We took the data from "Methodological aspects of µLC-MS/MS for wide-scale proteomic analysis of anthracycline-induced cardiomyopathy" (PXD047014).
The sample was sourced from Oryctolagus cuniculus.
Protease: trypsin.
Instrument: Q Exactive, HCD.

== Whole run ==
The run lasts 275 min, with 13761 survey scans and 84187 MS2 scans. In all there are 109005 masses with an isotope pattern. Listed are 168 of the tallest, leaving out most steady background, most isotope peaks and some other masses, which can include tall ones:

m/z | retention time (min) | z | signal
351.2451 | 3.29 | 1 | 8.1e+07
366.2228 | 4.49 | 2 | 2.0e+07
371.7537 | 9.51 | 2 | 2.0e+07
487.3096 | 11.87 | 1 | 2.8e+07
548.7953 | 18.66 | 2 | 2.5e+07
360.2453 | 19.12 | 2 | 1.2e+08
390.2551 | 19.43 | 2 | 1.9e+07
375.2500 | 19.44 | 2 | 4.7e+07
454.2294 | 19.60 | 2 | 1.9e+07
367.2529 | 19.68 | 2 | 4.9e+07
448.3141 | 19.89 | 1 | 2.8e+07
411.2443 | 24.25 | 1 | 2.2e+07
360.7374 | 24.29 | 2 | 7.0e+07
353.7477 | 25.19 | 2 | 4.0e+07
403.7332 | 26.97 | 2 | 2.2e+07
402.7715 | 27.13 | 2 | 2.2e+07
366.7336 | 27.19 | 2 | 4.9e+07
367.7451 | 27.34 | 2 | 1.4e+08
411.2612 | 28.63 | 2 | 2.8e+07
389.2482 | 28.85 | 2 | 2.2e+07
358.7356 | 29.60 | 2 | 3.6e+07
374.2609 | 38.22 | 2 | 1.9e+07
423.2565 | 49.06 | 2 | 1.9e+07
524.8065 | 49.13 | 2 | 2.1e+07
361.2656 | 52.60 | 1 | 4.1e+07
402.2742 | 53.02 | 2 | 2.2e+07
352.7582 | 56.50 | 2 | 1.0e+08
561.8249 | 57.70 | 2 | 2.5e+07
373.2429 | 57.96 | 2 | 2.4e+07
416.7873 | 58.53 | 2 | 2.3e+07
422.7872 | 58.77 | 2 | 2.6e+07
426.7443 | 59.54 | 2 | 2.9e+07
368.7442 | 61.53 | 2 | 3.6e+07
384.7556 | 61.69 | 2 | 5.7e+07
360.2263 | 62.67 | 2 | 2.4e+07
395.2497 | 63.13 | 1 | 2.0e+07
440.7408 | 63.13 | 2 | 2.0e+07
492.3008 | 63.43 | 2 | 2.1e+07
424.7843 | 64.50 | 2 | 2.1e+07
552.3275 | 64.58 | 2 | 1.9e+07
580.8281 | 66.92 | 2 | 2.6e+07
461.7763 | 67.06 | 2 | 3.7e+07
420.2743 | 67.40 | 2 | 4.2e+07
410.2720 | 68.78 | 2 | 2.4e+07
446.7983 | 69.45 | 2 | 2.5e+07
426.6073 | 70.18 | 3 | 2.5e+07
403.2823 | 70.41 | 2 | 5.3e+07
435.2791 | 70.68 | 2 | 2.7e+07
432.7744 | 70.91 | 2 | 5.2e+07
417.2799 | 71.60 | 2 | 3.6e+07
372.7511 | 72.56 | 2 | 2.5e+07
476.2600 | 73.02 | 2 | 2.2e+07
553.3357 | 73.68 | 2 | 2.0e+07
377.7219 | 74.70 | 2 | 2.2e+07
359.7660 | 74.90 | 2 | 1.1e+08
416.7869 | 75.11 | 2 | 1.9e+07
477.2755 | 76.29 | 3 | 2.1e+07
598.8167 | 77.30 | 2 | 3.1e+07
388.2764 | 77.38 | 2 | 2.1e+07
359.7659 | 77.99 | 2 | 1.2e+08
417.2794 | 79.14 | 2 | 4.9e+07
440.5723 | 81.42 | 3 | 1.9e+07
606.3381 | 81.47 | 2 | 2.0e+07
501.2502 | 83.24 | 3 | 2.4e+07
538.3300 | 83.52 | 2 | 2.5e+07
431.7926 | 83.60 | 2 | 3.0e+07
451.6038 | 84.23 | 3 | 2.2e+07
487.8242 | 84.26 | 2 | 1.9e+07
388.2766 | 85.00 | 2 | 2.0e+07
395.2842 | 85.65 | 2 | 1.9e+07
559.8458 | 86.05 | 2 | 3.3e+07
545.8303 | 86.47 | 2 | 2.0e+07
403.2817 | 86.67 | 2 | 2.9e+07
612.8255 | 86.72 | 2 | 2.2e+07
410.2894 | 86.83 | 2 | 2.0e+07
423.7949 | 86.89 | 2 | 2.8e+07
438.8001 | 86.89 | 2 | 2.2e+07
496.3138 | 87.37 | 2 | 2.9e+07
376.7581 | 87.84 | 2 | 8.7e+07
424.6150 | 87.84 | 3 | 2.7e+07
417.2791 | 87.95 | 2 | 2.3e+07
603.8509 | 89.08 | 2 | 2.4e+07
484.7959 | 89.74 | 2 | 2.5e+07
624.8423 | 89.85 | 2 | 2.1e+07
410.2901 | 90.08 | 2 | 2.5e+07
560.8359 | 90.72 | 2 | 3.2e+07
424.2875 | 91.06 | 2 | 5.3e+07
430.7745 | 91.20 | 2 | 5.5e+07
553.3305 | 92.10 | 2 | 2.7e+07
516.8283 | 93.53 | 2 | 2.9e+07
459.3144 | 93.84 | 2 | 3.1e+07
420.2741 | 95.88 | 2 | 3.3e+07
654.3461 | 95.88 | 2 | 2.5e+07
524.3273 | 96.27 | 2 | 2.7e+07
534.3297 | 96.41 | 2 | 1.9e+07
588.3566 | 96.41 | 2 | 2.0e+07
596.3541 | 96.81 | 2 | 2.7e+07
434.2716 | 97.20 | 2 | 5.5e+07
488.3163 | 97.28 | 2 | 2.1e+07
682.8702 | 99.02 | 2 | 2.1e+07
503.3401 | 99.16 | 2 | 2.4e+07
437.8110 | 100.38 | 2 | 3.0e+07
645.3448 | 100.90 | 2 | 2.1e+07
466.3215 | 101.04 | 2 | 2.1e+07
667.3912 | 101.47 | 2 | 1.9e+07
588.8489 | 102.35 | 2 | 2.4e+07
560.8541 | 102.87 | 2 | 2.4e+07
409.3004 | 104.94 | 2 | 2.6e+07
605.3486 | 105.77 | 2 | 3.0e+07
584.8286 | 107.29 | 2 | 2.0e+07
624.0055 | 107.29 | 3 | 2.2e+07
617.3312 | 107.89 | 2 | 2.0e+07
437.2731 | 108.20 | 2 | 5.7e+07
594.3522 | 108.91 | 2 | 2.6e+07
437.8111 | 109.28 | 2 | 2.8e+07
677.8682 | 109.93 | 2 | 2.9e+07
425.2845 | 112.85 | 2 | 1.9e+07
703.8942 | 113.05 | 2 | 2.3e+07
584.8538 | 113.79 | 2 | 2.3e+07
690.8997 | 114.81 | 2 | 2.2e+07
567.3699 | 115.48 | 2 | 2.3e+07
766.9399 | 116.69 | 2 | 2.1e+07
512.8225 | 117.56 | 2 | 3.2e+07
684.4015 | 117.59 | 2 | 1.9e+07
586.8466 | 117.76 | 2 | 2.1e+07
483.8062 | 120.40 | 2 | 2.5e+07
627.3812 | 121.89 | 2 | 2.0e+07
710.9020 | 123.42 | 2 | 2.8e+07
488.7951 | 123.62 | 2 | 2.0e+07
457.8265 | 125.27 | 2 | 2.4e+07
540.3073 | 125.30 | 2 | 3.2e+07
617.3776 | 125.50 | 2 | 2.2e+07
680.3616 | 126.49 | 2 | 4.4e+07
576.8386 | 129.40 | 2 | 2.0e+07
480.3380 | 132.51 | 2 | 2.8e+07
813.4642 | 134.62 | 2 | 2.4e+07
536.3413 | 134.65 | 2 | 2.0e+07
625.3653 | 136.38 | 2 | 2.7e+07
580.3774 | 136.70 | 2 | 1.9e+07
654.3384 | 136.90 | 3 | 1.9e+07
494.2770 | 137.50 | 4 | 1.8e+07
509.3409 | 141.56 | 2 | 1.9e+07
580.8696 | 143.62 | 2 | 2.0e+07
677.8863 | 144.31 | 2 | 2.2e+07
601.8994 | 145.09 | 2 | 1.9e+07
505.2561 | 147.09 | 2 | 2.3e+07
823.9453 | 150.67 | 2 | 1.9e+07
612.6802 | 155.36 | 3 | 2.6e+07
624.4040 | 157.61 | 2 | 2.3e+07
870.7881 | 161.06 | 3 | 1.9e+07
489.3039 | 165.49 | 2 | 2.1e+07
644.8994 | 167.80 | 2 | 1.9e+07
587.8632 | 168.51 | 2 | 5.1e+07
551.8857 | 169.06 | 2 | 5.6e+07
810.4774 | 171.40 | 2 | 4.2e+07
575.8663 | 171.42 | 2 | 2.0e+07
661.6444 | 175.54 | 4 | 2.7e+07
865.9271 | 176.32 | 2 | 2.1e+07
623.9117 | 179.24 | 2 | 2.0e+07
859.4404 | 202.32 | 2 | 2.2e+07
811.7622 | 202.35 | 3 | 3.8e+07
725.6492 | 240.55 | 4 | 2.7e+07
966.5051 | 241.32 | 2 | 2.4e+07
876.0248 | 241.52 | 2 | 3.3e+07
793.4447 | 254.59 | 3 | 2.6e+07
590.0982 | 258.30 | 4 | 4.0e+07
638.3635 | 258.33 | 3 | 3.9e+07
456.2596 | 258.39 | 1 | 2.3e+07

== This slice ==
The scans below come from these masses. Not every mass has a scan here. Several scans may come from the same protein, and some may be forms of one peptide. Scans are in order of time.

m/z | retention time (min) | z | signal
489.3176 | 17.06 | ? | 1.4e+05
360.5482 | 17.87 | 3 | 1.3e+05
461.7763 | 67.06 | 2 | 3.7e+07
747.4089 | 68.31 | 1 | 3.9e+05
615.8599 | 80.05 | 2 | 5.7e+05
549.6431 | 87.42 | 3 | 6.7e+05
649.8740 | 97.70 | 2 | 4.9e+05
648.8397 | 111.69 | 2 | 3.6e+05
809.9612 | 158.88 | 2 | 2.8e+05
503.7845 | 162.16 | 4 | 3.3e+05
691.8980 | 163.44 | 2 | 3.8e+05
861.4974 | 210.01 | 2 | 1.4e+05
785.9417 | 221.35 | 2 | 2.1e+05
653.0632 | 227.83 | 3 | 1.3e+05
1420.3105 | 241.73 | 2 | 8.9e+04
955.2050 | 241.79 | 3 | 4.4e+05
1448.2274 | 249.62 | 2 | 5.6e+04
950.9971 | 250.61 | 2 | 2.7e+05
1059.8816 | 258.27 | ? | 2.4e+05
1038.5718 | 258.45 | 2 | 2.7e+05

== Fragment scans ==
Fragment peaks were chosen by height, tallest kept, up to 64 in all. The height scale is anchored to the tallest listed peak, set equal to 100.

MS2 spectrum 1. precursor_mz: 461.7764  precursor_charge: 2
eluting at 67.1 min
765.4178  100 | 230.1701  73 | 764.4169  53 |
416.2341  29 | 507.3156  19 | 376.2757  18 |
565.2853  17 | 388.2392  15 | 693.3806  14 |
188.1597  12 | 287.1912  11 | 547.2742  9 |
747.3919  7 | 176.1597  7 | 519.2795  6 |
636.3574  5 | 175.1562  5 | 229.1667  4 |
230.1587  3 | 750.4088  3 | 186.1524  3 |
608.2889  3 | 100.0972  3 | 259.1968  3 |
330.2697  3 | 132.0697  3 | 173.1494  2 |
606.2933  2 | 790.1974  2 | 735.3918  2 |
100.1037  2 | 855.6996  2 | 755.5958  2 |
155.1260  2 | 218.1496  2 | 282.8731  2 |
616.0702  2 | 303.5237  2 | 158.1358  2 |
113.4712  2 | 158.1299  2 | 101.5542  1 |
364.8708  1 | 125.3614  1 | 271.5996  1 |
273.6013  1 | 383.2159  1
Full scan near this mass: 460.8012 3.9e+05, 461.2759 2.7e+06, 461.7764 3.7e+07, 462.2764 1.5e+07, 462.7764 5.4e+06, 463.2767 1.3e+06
Candidate: no reliable match

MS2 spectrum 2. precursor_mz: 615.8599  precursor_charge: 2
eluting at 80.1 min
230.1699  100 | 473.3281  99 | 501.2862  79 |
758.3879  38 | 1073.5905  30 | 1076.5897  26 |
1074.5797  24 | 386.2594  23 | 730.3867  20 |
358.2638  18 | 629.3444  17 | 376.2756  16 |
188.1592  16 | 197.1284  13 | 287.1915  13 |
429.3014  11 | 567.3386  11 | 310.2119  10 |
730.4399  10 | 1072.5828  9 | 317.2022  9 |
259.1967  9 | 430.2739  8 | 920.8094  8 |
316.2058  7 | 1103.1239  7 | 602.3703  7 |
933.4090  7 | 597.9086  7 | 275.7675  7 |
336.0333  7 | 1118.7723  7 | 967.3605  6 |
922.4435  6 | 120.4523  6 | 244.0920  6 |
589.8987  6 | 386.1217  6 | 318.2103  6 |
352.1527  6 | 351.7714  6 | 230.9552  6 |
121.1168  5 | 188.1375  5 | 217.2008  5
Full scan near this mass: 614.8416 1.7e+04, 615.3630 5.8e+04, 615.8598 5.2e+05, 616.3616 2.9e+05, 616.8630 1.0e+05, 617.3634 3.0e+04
Candidate: (tmt)-GVDQEPK(tmt)
Probability: 99%
Marked peaks: 230.1699 whole tag; 244.0920 internal-DQ; 259.1967 a1; 287.1915 b1; 358.2638 a2; 376.2756 y1; 386.2594 b2; 473.3281 y2; 501.2862 b3; 602.3703 y3; 629.3444 b4; 758.3879 b5

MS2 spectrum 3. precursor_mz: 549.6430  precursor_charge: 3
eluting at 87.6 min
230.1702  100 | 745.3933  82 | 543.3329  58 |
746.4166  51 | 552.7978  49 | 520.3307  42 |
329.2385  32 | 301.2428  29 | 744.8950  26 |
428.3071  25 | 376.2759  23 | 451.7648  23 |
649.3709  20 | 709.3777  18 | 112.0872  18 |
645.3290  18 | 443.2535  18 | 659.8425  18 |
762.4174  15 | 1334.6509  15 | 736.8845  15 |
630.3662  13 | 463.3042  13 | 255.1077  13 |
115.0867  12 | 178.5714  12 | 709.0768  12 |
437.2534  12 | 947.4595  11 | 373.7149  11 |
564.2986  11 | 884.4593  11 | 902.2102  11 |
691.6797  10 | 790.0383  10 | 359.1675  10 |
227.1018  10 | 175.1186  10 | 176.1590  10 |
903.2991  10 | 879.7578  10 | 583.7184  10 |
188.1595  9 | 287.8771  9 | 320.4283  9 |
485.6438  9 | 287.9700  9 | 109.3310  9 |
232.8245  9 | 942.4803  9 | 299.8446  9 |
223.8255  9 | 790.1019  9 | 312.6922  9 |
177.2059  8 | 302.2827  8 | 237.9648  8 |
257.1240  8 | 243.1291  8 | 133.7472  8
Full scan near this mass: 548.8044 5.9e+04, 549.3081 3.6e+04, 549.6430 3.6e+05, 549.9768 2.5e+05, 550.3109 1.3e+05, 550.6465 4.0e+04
Candidate: (tmt)-VVDSDRPEGSK(tmt)
Probability: 99%
Marked peaks: 112.0872 immonium R-NH3; 227.1018 internal-PE; 230.1702 whole tag; 301.2428 a1; 329.2385 b1; 359.1675 internal-SDR; 373.7149 y5++; 376.2759 y1; 428.3071 b2; 443.2535 y6-NH3++; 451.7648 y6++; 463.3042 y2; 520.3307 y3; 543.3329 b3; 552.7978 y8++; 564.2986 b8++; 630.3662 b4; 649.3709 y4; 659.8425 y10++; 745.3933 b5; 884.4593 b6-NH3

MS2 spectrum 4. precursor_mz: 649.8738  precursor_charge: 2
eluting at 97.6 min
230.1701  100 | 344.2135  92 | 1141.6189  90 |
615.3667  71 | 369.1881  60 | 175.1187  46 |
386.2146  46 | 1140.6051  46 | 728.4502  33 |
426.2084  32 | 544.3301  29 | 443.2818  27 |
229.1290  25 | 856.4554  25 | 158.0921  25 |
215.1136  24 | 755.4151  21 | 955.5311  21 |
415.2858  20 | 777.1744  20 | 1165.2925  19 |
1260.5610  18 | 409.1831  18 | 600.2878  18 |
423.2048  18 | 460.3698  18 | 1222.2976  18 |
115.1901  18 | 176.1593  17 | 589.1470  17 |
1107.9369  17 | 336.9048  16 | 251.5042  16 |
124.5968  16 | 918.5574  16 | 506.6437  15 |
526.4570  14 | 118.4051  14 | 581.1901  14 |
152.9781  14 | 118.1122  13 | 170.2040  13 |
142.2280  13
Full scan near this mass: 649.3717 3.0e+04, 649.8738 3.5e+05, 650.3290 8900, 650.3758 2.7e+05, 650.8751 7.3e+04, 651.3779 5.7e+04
Candidate: (tmt)-NVTAIQGPGGR
Probability: 99%
Marked peaks: 158.0921 y1-NH3; 175.1187 y1; 215.1136 y2-NH3; 230.1701 whole tag; 344.2135 b1; 369.1881 y4-NH3; 386.2146 y4; 415.2858 a2; 426.2084 y5-NH3; 443.2818 b2; 544.3301 b3; 615.3667 b4; 728.4502 b5; 755.4151 y8; 856.4554 y9; 955.5311 y10

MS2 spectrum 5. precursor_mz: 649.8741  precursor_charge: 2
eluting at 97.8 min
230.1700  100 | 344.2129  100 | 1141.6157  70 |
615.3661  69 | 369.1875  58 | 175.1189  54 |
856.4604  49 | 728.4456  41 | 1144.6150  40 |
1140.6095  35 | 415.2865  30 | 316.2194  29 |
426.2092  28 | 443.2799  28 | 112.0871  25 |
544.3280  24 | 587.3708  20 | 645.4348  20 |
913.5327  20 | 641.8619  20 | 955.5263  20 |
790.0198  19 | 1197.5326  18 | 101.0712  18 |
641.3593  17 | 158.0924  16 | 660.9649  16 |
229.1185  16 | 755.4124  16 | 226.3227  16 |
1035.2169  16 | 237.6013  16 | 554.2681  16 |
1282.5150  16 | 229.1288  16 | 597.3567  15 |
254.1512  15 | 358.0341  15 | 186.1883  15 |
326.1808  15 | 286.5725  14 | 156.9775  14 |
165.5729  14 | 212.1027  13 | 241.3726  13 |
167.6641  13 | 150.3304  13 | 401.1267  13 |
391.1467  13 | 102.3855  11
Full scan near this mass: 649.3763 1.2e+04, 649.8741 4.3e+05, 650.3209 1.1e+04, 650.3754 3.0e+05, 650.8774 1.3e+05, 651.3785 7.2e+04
Same precursor as scan 4 and at about the same time. Shared peaks include that scan's b2, b3, b4, b5, y1, y8, y9 and y10.
Candidate: (tmt)-NVTAIQGPGGR
Probability: 99%
Marked peaks: 101.0712 immonium Q; 112.0871 immonium R-NH3; 158.0924 y1-NH3; 175.1189 y1; 212.1027 internal-GPG; 230.1700 whole tag; 316.2194 a1; 344.2129 b1; 369.1875 y4-NH3; 415.2865 a2; 426.2092 y5-NH3; 443.2799 b2; 544.3280 b3; 554.2681 y6-NH3; 587.3708 a4; 597.3567 b4-H2O; 615.3661 b4; 641.3593 precursor-NH3++; 641.8619 precursor-NH3++ 13C; 728.4456 b5; 755.4124 y8; 856.4604 y9; 913.5327 b7; 955.5263 y10

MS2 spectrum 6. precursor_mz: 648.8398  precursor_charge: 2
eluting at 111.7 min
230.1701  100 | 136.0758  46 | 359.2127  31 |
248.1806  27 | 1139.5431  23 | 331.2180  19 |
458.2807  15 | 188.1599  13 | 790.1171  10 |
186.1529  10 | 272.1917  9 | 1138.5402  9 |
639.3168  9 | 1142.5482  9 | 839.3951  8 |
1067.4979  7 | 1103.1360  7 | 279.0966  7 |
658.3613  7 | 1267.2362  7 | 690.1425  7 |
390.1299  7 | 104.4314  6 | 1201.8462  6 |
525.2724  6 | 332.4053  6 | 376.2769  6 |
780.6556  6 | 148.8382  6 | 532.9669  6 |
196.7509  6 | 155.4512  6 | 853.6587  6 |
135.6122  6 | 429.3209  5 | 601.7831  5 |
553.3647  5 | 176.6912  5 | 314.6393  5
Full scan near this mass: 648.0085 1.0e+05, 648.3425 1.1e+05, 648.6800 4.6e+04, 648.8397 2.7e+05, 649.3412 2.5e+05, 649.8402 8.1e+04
Candidate: (tmt)-EVAENC(mmts)K(tmt)
Probability: 98%
Marked peaks: 230.1701 whole tag; 331.2180 a1; 359.2127 b1; 376.2769 y1; 458.2807 b2; 525.2724 y2; 639.3168 y3; 658.3613 b4; 839.3951 y5

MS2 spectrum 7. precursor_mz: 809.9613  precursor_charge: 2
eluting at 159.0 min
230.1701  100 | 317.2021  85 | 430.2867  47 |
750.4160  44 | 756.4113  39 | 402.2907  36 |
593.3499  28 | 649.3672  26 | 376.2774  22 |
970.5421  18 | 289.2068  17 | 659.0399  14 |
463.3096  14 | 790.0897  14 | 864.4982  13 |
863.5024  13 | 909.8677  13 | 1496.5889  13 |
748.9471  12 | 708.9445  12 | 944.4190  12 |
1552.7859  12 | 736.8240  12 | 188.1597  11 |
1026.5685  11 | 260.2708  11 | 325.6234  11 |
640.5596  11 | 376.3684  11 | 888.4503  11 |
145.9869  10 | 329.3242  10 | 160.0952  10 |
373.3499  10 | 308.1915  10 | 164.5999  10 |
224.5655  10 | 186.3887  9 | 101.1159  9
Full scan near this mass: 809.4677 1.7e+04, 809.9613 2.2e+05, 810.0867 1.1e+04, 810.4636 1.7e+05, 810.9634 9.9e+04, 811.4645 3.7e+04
Candidate: (tmt)-SIYYITGESK(tmt)
Probability: 99%
Marked peaks: 230.1701 whole tag; 289.2068 a1; 317.2021 b1; 376.2774 y1; 402.2907 a2; 430.2867 b2; 463.3096 y2; 593.3499 b3; 649.3672 y4; 750.4160 y5; 756.4113 b4; 863.5024 y6; 864.4982 y6 13C; 970.5421 b6; 1026.5685 y7

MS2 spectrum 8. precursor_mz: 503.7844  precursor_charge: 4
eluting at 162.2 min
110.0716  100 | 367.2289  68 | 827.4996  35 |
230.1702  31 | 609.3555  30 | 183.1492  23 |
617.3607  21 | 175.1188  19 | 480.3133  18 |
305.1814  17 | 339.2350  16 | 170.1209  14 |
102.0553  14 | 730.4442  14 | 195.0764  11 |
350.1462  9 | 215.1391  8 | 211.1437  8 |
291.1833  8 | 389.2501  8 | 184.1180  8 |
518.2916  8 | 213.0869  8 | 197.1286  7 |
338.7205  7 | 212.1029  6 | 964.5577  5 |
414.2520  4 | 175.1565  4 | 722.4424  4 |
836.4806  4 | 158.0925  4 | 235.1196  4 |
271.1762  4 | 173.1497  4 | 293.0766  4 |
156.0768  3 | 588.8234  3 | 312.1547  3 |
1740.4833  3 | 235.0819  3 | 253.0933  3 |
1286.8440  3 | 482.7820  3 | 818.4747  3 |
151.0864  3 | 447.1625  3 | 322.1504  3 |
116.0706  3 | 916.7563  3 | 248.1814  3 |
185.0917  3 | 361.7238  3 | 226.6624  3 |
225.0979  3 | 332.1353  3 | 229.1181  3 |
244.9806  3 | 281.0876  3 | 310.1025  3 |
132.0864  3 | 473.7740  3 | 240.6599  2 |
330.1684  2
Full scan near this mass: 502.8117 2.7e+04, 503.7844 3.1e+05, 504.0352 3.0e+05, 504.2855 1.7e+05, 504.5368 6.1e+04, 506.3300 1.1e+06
Candidate: (tmt)-HLEINPDHPIVETLR
Probability: 99%
Marked peaks: 102.0553 immonium E; 110.0716 immonium H; 158.0925 y1-NH3; 175.1188 y1; 183.1492 internal-PI-CO; 184.1180 b1++; 185.0917 internal-PD-CO; 197.1286 internal-TL-H2O; 211.1437 internal-PI; 212.1029 internal-NP; 213.0869 internal-PD; 215.1391 internal-TL; 225.0979 internal-DH-CO; 229.1181 internal-VE; 230.1702 whole tag; 235.1196 internal-HP; 240.6599 b2++; 253.0933 internal-DH; 271.1762 y2-NH3; 305.1814 b3++; 312.1547 internal-VET-H2O; 330.1684 internal-VET; 339.2350 a1; 350.1462 internal-PDH; 361.7238 b4++; 367.2289 b1; 389.2501 y3; 414.2520 y7++; 473.7740 y8-H2O++; 480.3133 b2; 482.7820 y8++; 518.2916 y4; 588.8234 y10++; 609.3555 b3; 617.3607 y5; 722.4424 b4; 730.4442 y6; 818.4747 b5-H2O; 827.4996 y7; 836.4806 b5; 964.5577 y8

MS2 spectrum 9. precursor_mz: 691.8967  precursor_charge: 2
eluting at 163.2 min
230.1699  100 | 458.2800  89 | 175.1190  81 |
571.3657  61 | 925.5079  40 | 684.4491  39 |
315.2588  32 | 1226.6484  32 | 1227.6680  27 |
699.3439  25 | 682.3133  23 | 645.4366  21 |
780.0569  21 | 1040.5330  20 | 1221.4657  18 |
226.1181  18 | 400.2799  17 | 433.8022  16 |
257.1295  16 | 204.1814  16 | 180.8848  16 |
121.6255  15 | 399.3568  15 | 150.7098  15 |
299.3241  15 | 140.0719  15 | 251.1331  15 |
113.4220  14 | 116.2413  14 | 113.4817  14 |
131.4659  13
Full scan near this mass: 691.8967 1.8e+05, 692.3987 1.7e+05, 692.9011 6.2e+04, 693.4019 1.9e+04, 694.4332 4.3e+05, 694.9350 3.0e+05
Candidate: (tmt)-IDIIPSPQDR
Probability: 50%
Close rivals: (tmt)-LDIIPSPQDR, 50%
Mass alone cannot separate the I and L versions.
Marked peaks (first sequence): 175.1190 y1; 226.1181 internal-PQ; 230.1699 whole tag; 315.2588 a1; 458.2800 b2; 571.3657 b3; 682.3133 y6-NH3; 684.4491 b4; 699.3439 y6; 925.5079 y8; 1040.5330 y9

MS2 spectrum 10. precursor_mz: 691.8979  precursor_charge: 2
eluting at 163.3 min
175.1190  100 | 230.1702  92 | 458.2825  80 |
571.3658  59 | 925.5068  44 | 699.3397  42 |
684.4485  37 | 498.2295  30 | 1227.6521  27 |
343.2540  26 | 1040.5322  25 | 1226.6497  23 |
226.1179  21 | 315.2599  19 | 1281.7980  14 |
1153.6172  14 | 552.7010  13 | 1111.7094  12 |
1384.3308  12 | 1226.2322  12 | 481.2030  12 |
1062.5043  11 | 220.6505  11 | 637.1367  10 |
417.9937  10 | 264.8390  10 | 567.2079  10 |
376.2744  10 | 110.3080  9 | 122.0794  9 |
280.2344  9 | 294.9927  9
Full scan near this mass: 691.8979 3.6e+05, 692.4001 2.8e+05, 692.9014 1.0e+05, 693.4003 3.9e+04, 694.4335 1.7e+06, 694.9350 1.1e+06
Candidate: (tmt)-IDIIPSPQDR
Probability: 50%
Close rivals: (tmt)-LDIIPSPQDR, 50%
Mass alone cannot separate the I and L versions.
Marked peaks (first sequence): 175.1190 y1; 226.1179 internal-PQ; 230.1702 whole tag; 315.2599 a1; 343.2540 b1; 458.2825 b2; 498.2295 y4-NH3; 571.3658 b3; 684.4485 b4; 699.3397 y6; 925.5068 y8; 1040.5322 y9

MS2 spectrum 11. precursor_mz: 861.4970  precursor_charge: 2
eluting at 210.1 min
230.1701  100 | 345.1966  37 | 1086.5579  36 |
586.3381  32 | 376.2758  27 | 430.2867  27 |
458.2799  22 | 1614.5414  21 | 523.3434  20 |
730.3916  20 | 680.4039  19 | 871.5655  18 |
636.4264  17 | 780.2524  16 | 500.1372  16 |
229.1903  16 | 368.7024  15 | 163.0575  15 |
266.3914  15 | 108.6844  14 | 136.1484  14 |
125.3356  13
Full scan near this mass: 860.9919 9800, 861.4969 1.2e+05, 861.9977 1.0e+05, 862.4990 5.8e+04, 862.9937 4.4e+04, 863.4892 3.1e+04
Candidate: (tmt)-DIQGSLQDIFK(tmt)
Probability: 99%
Marked peaks: 230.1701 whole tag; 345.1966 b1; 376.2758 y1; 430.2867 a2; 458.2799 b2; 523.3434 y2; 586.3381 b3; 636.4264 y3; 730.3916 b5; 1086.5579 b8

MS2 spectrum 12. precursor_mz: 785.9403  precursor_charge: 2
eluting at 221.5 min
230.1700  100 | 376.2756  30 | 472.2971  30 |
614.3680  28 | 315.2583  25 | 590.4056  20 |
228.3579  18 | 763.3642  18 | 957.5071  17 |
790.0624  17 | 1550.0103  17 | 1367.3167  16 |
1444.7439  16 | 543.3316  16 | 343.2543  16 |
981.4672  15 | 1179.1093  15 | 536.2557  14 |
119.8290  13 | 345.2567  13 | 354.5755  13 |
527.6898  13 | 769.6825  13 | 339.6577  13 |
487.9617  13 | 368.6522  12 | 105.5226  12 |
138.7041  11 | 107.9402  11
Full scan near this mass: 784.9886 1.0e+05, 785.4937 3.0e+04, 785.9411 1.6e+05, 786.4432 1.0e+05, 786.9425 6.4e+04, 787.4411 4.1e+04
Candidate: (tmt)-IEAAC(mmts)FATIK(tmt)
Probability: 99%
Marked peaks: 230.1700 whole tag; 315.2583 a1; 343.2543 b1; 376.2756 y1; 472.2971 b2; 543.3316 b3; 590.4056 y3; 614.3680 b4; 763.3642 b5; 957.5071 y6; 981.4672 b7

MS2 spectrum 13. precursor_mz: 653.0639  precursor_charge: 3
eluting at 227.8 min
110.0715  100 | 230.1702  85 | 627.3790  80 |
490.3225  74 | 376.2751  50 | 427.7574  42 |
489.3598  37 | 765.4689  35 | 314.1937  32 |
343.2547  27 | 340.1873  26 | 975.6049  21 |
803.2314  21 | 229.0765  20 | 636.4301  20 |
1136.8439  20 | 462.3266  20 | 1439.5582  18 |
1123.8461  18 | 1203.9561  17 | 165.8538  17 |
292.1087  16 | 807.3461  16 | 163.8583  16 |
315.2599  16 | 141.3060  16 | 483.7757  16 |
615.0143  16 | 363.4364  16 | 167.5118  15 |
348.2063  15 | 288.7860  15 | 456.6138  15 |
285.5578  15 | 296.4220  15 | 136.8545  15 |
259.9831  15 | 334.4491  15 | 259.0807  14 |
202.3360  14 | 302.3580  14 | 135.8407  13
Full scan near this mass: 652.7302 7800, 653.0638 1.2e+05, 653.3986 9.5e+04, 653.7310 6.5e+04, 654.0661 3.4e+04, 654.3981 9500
Candidate: (tmt)-LFHINQPIEFIK(tmt)
Probability: 99%
Marked peaks: 110.0715 immonium H; 230.1702 whole tag; 314.1937 b3++; 315.2599 a1; 340.1873 internal-PIE; 343.2547 b1; 376.2751 y1; 427.7574 b5++; 462.3266 a2; 489.3598 y2; 490.3225 b2; 627.3790 b3; 636.4301 y3; 765.4689 y4; 975.6049 y6

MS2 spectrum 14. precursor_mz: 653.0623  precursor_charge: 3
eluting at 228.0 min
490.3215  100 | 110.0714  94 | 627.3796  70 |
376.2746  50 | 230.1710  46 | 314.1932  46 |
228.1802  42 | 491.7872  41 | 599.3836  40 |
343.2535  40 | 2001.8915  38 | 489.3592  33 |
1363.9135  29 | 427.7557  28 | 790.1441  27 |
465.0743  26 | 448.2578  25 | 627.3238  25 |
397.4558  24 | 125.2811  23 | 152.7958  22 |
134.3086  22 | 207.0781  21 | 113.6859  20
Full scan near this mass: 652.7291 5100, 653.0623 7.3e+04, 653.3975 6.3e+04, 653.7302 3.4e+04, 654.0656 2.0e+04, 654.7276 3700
Same precursor as scan 13 and at about the same time. Shared peaks include that scan's b1, b2, b3, b3++, b5++, y1 and y2.
Candidate: (tmt)-LFHINQPIEFIK(tmt)
Probability: 99%
Marked peaks: 110.0714 immonium H; 230.1710 whole tag; 314.1932 b3++; 343.2535 b1; 376.2746 y1; 427.7557 b5++; 489.3592 y2; 490.3215 b2; 491.7872 b6++; 599.3836 a3; 627.3796 b3

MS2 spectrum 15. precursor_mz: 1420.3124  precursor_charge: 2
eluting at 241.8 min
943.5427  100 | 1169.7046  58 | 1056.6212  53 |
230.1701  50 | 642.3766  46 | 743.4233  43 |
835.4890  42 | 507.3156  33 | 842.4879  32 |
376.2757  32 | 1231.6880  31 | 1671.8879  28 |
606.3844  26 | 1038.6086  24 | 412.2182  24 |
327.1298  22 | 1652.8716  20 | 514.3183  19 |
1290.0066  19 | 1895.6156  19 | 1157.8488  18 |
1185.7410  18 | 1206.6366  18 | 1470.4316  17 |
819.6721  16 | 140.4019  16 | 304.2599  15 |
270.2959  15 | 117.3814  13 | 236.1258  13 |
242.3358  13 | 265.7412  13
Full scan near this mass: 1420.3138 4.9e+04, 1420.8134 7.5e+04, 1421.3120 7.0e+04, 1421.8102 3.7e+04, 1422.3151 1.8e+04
Candidate: (tmt)-AGGVQTVTLIPGDGIGPEISAAVMK(tmt)
Probability: 99%
Marked peaks: 230.1701 whole tag; 327.1298 internal-PGDG; 376.2757 y1; 507.3156 y2; 514.3183 b4; 606.3844 y3; 642.3766 b5; 743.4233 b6; 835.4890 y6; 842.4879 b7; 943.5427 b8; 1038.6086 b9-H2O; 1056.6212 b9; 1169.7046 b10; 1231.6880 y10; 1652.8716 y15-H2O

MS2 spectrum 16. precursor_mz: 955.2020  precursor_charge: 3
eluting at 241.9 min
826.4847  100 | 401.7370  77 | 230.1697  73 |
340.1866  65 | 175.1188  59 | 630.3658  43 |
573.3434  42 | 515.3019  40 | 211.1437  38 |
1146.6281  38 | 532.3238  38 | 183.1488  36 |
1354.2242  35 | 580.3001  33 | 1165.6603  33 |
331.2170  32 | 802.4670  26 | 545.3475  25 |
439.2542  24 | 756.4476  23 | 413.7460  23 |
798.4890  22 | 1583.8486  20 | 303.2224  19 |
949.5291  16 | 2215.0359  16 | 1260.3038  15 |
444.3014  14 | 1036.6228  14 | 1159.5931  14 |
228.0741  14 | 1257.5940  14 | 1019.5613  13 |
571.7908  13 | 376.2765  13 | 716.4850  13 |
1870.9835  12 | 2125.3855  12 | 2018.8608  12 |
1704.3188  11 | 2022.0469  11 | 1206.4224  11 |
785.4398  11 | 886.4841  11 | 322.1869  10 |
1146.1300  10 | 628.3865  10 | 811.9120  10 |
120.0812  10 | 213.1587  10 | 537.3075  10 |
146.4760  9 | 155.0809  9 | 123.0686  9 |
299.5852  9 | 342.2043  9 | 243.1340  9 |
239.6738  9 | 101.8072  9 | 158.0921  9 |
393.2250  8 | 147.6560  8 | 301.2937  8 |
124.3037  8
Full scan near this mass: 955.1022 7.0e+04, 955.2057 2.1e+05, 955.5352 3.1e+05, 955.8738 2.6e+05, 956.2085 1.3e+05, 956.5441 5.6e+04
Candidate: (tmt)-TLEGPVPLEVIVIDQNDNRPIFR
Probability: 99%
Marked peaks: 120.0812 immonium F; 155.0809 internal-GP; 158.0921 y1-NH3; 175.1188 y1; 183.1488 internal-PL-CO; 211.1437 internal-PL; 213.1587 internal-VI; 230.1697 whole tag; 243.1340 internal-LE; 303.2224 a1; 322.1869 y2; 331.2170 b1; 340.1866 internal-PLE; 342.2043 internal-LEV; 393.2250 y6-NH3++; 401.7370 y6++; 439.2542 internal-VPLE; 444.3014 b2; 515.3019 y4-NH3; 532.3238 y4; 545.3475 a3; 571.7908 y9-NH3++; 573.3434 b3; 580.3001 y9++; 630.3658 b4; 785.4398 y6-NH3; 798.4890 a6; 802.4670 y6; 826.4847 b6; 949.5291 precursor-NH3+++; 1019.5613 y17++; 1036.6228 b8; 1146.1300 y20++; 1159.5931 y9; 1165.6603 b9; 1257.5940 y10-NH3

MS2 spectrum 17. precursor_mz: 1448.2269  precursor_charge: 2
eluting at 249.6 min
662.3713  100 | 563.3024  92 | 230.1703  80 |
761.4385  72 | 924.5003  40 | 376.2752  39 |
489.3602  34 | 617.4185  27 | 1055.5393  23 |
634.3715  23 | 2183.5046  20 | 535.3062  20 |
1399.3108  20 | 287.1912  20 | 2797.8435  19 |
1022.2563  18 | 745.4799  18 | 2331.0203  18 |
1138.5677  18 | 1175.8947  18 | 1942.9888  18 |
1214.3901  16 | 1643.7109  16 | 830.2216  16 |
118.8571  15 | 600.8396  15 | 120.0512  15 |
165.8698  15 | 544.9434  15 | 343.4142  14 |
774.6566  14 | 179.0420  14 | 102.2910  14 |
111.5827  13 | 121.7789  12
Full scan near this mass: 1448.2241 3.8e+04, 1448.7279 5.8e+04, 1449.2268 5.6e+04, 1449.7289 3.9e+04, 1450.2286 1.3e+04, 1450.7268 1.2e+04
Candidate: (tmt)-GFEVVYMTEPIDEYC(mmts)VQQLK(tmt)
Probability: 99%
Marked peaks: 230.1703 whole tag; 287.1912 b1; 376.2752 y1; 489.3602 y2; 535.3062 a3; 563.3024 b3; 617.4185 y3; 634.3715 a4; 662.3713 b4; 745.4799 y4; 761.4385 b5; 924.5003 b6; 1055.5393 b7

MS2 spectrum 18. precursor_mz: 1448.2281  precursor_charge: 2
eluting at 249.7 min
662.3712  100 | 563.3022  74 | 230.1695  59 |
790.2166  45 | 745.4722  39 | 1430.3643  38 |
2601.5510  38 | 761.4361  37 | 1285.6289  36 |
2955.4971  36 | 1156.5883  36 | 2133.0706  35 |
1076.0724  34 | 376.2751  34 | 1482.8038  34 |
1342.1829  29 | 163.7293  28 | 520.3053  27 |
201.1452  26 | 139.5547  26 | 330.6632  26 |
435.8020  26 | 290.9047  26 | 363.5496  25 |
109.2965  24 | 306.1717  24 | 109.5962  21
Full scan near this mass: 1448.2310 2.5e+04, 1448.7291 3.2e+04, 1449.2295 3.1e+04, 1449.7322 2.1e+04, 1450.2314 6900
Same precursor as scan 17 and at about the same time. The peaks in common include scan 17's b3, b4, b5, y1 and y4.
Candidate: (tmt)-GFEVVYMTEPIDEYC(mmts)VQQLK(tmt)
Probability: 90%
Marked peaks: 230.1695 whole tag; 376.2751 y1; 563.3022 b3; 662.3712 b4; 745.4722 y4; 761.4361 b5; 1156.5883 b8; 1285.6289 b9

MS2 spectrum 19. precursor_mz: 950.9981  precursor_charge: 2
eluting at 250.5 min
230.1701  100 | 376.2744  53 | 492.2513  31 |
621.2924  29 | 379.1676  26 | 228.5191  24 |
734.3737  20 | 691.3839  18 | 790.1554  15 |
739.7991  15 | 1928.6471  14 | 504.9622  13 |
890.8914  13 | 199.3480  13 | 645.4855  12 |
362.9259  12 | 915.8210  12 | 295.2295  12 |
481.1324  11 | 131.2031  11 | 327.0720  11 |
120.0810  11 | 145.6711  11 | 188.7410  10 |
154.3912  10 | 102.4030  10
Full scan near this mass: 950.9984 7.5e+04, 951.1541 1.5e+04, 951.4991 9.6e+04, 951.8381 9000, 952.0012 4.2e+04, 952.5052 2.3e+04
Candidate: (tmt)-C(mmts)LELFSELAEDK(tmt)
Probability: 99%
Marked peaks: 120.0810 immonium F; 230.1701 whole tag; 376.2744 y1; 379.1676 b1; 492.2513 b2; 621.2924 b3; 691.3839 y4; 734.3737 b4

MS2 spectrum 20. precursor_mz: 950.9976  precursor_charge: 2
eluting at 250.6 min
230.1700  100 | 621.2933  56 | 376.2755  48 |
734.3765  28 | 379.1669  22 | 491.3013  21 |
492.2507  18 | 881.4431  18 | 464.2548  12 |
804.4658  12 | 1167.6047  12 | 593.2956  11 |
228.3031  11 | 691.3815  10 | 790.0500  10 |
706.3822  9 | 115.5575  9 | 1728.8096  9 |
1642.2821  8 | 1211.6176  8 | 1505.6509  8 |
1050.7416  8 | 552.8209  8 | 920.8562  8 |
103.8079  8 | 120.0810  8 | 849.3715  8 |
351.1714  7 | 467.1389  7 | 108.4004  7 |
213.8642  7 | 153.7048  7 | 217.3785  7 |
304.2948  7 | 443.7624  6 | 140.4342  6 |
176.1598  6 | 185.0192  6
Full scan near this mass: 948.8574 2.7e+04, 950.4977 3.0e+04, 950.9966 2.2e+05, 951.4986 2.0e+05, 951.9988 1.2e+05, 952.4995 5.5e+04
Same precursor as scan 19 and at about the same time. Recurring here: scan 19's b1, b2, b3, b4, y1 and y4.
Candidate: (tmt)-C(mmts)LELFSELAEDK(tmt)
Probability: 99%
Marked peaks: 120.0810 immonium F; 230.1700 whole tag; 351.1714 a1; 376.2755 y1; 379.1669 b1; 464.2548 a2; 491.3013 y2; 492.2507 b2; 593.2956 a3; 621.2933 b3; 691.3815 y4; 706.3822 a4; 734.3765 b4; 804.4658 y5; 881.4431 b5; 1167.6047 y8

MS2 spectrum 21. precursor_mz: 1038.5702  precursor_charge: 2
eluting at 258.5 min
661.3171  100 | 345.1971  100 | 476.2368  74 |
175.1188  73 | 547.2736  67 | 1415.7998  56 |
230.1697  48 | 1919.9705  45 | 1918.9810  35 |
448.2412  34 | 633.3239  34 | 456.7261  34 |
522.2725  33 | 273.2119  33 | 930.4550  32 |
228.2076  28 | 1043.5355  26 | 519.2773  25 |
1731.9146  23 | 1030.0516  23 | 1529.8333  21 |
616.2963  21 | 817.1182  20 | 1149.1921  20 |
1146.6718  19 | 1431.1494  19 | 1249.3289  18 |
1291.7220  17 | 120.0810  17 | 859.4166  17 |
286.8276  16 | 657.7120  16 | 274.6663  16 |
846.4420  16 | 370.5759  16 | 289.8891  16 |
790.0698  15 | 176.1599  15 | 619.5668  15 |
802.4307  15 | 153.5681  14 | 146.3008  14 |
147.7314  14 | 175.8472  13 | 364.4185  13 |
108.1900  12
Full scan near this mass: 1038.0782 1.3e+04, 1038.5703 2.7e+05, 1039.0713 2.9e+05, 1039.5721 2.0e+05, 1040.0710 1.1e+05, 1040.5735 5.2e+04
Candidate: (tmt)-DMANPTALLLSAVMMLR
Probability: 99%
Marked peaks: 175.1188 y1; 230.1697 whole tag; 345.1971 b1; 448.2412 a2; 476.2368 b2; 519.2773 a3; 547.2736 b3; 633.3239 a4; 661.3171 b4; 859.4166 b6; 930.4550 b7; 1030.0516 precursor-NH3++; 1043.5355 b8; 1146.6718 y10; 1415.7998 y13; 1731.9146 y16

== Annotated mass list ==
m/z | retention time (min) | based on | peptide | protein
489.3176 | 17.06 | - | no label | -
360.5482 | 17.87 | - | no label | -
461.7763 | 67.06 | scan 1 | no label | -
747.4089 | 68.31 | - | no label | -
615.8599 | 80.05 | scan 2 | (tmt)-GVDQEPK(tmt) | CDH13
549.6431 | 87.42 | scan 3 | (tmt)-VVDSDRPEGSK(tmt) | CDH13
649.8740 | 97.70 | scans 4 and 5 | (tmt)-NVTAIQGPGGR | IDH3A
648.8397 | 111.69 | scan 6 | (tmt)-EVAENC(mmts)K(tmt) | IDH3A
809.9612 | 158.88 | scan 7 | (tmt)-SIYYITGESK(tmt) | HSP90AB1
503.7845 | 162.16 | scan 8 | (tmt)-HLEINPDHPIVETLR | HSP90AB1
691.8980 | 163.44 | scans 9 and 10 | (tmt)-IDIIPSPQDR (I or L uncertain) | HSP90AB1
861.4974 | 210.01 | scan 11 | (tmt)-DIQGSLQDIFK(tmt) | CDH13
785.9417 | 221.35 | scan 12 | (tmt)-IEAAC(mmts)FATIK(tmt) | IDH3A
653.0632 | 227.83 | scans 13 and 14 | (tmt)-LFHINQPIEFIK(tmt) | CDH13
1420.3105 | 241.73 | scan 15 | (tmt)-AGGVQTVTLIPGDGIGPEISAAVMK(tmt) | IDH3A
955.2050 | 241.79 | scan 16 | (tmt)-TLEGPVPLEVIVIDQNDNRPIFR | CDH13
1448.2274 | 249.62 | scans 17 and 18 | (tmt)-GFEVVYMTEPIDEYC(mmts)VQQLK(tmt) | HSP90AB1
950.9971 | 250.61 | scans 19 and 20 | (tmt)-C(mmts)LELFSELAEDK(tmt) | HSP90AB1
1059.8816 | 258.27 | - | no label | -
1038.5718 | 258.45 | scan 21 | (tmt)-DMANPTALLLSAVMMLR | IDH3A

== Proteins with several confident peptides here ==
- Scans 2, 3, 11, 13, 14 and 16: 5 peptides of Cadherin-13 (CDH13, G1TL92). These scans cover residues 35-46, 116-126, 162-172, 179-185 and 224-246 of its 646 residues.
- Scans 4, 5, 6, 12, 15 and 21: 5 peptides of Isocitrate dehydrogenase [NAD] subunit, mitochondrial (IDH3A, A0A5F9DEX9). These scans cover residues 116-140, 155-165, 305-311, 388-404 and 415-424 of its 464 residues.
- Scans 7, 8, 9, 10, 17, 18, 19 and 20: 5 peptides of Heat shock protein HSP 90-beta (HSP90AB1, P30947). These scans cover residues 73-82, 414-425, 484-493, 509-528 and 627-641 of its 726 residues.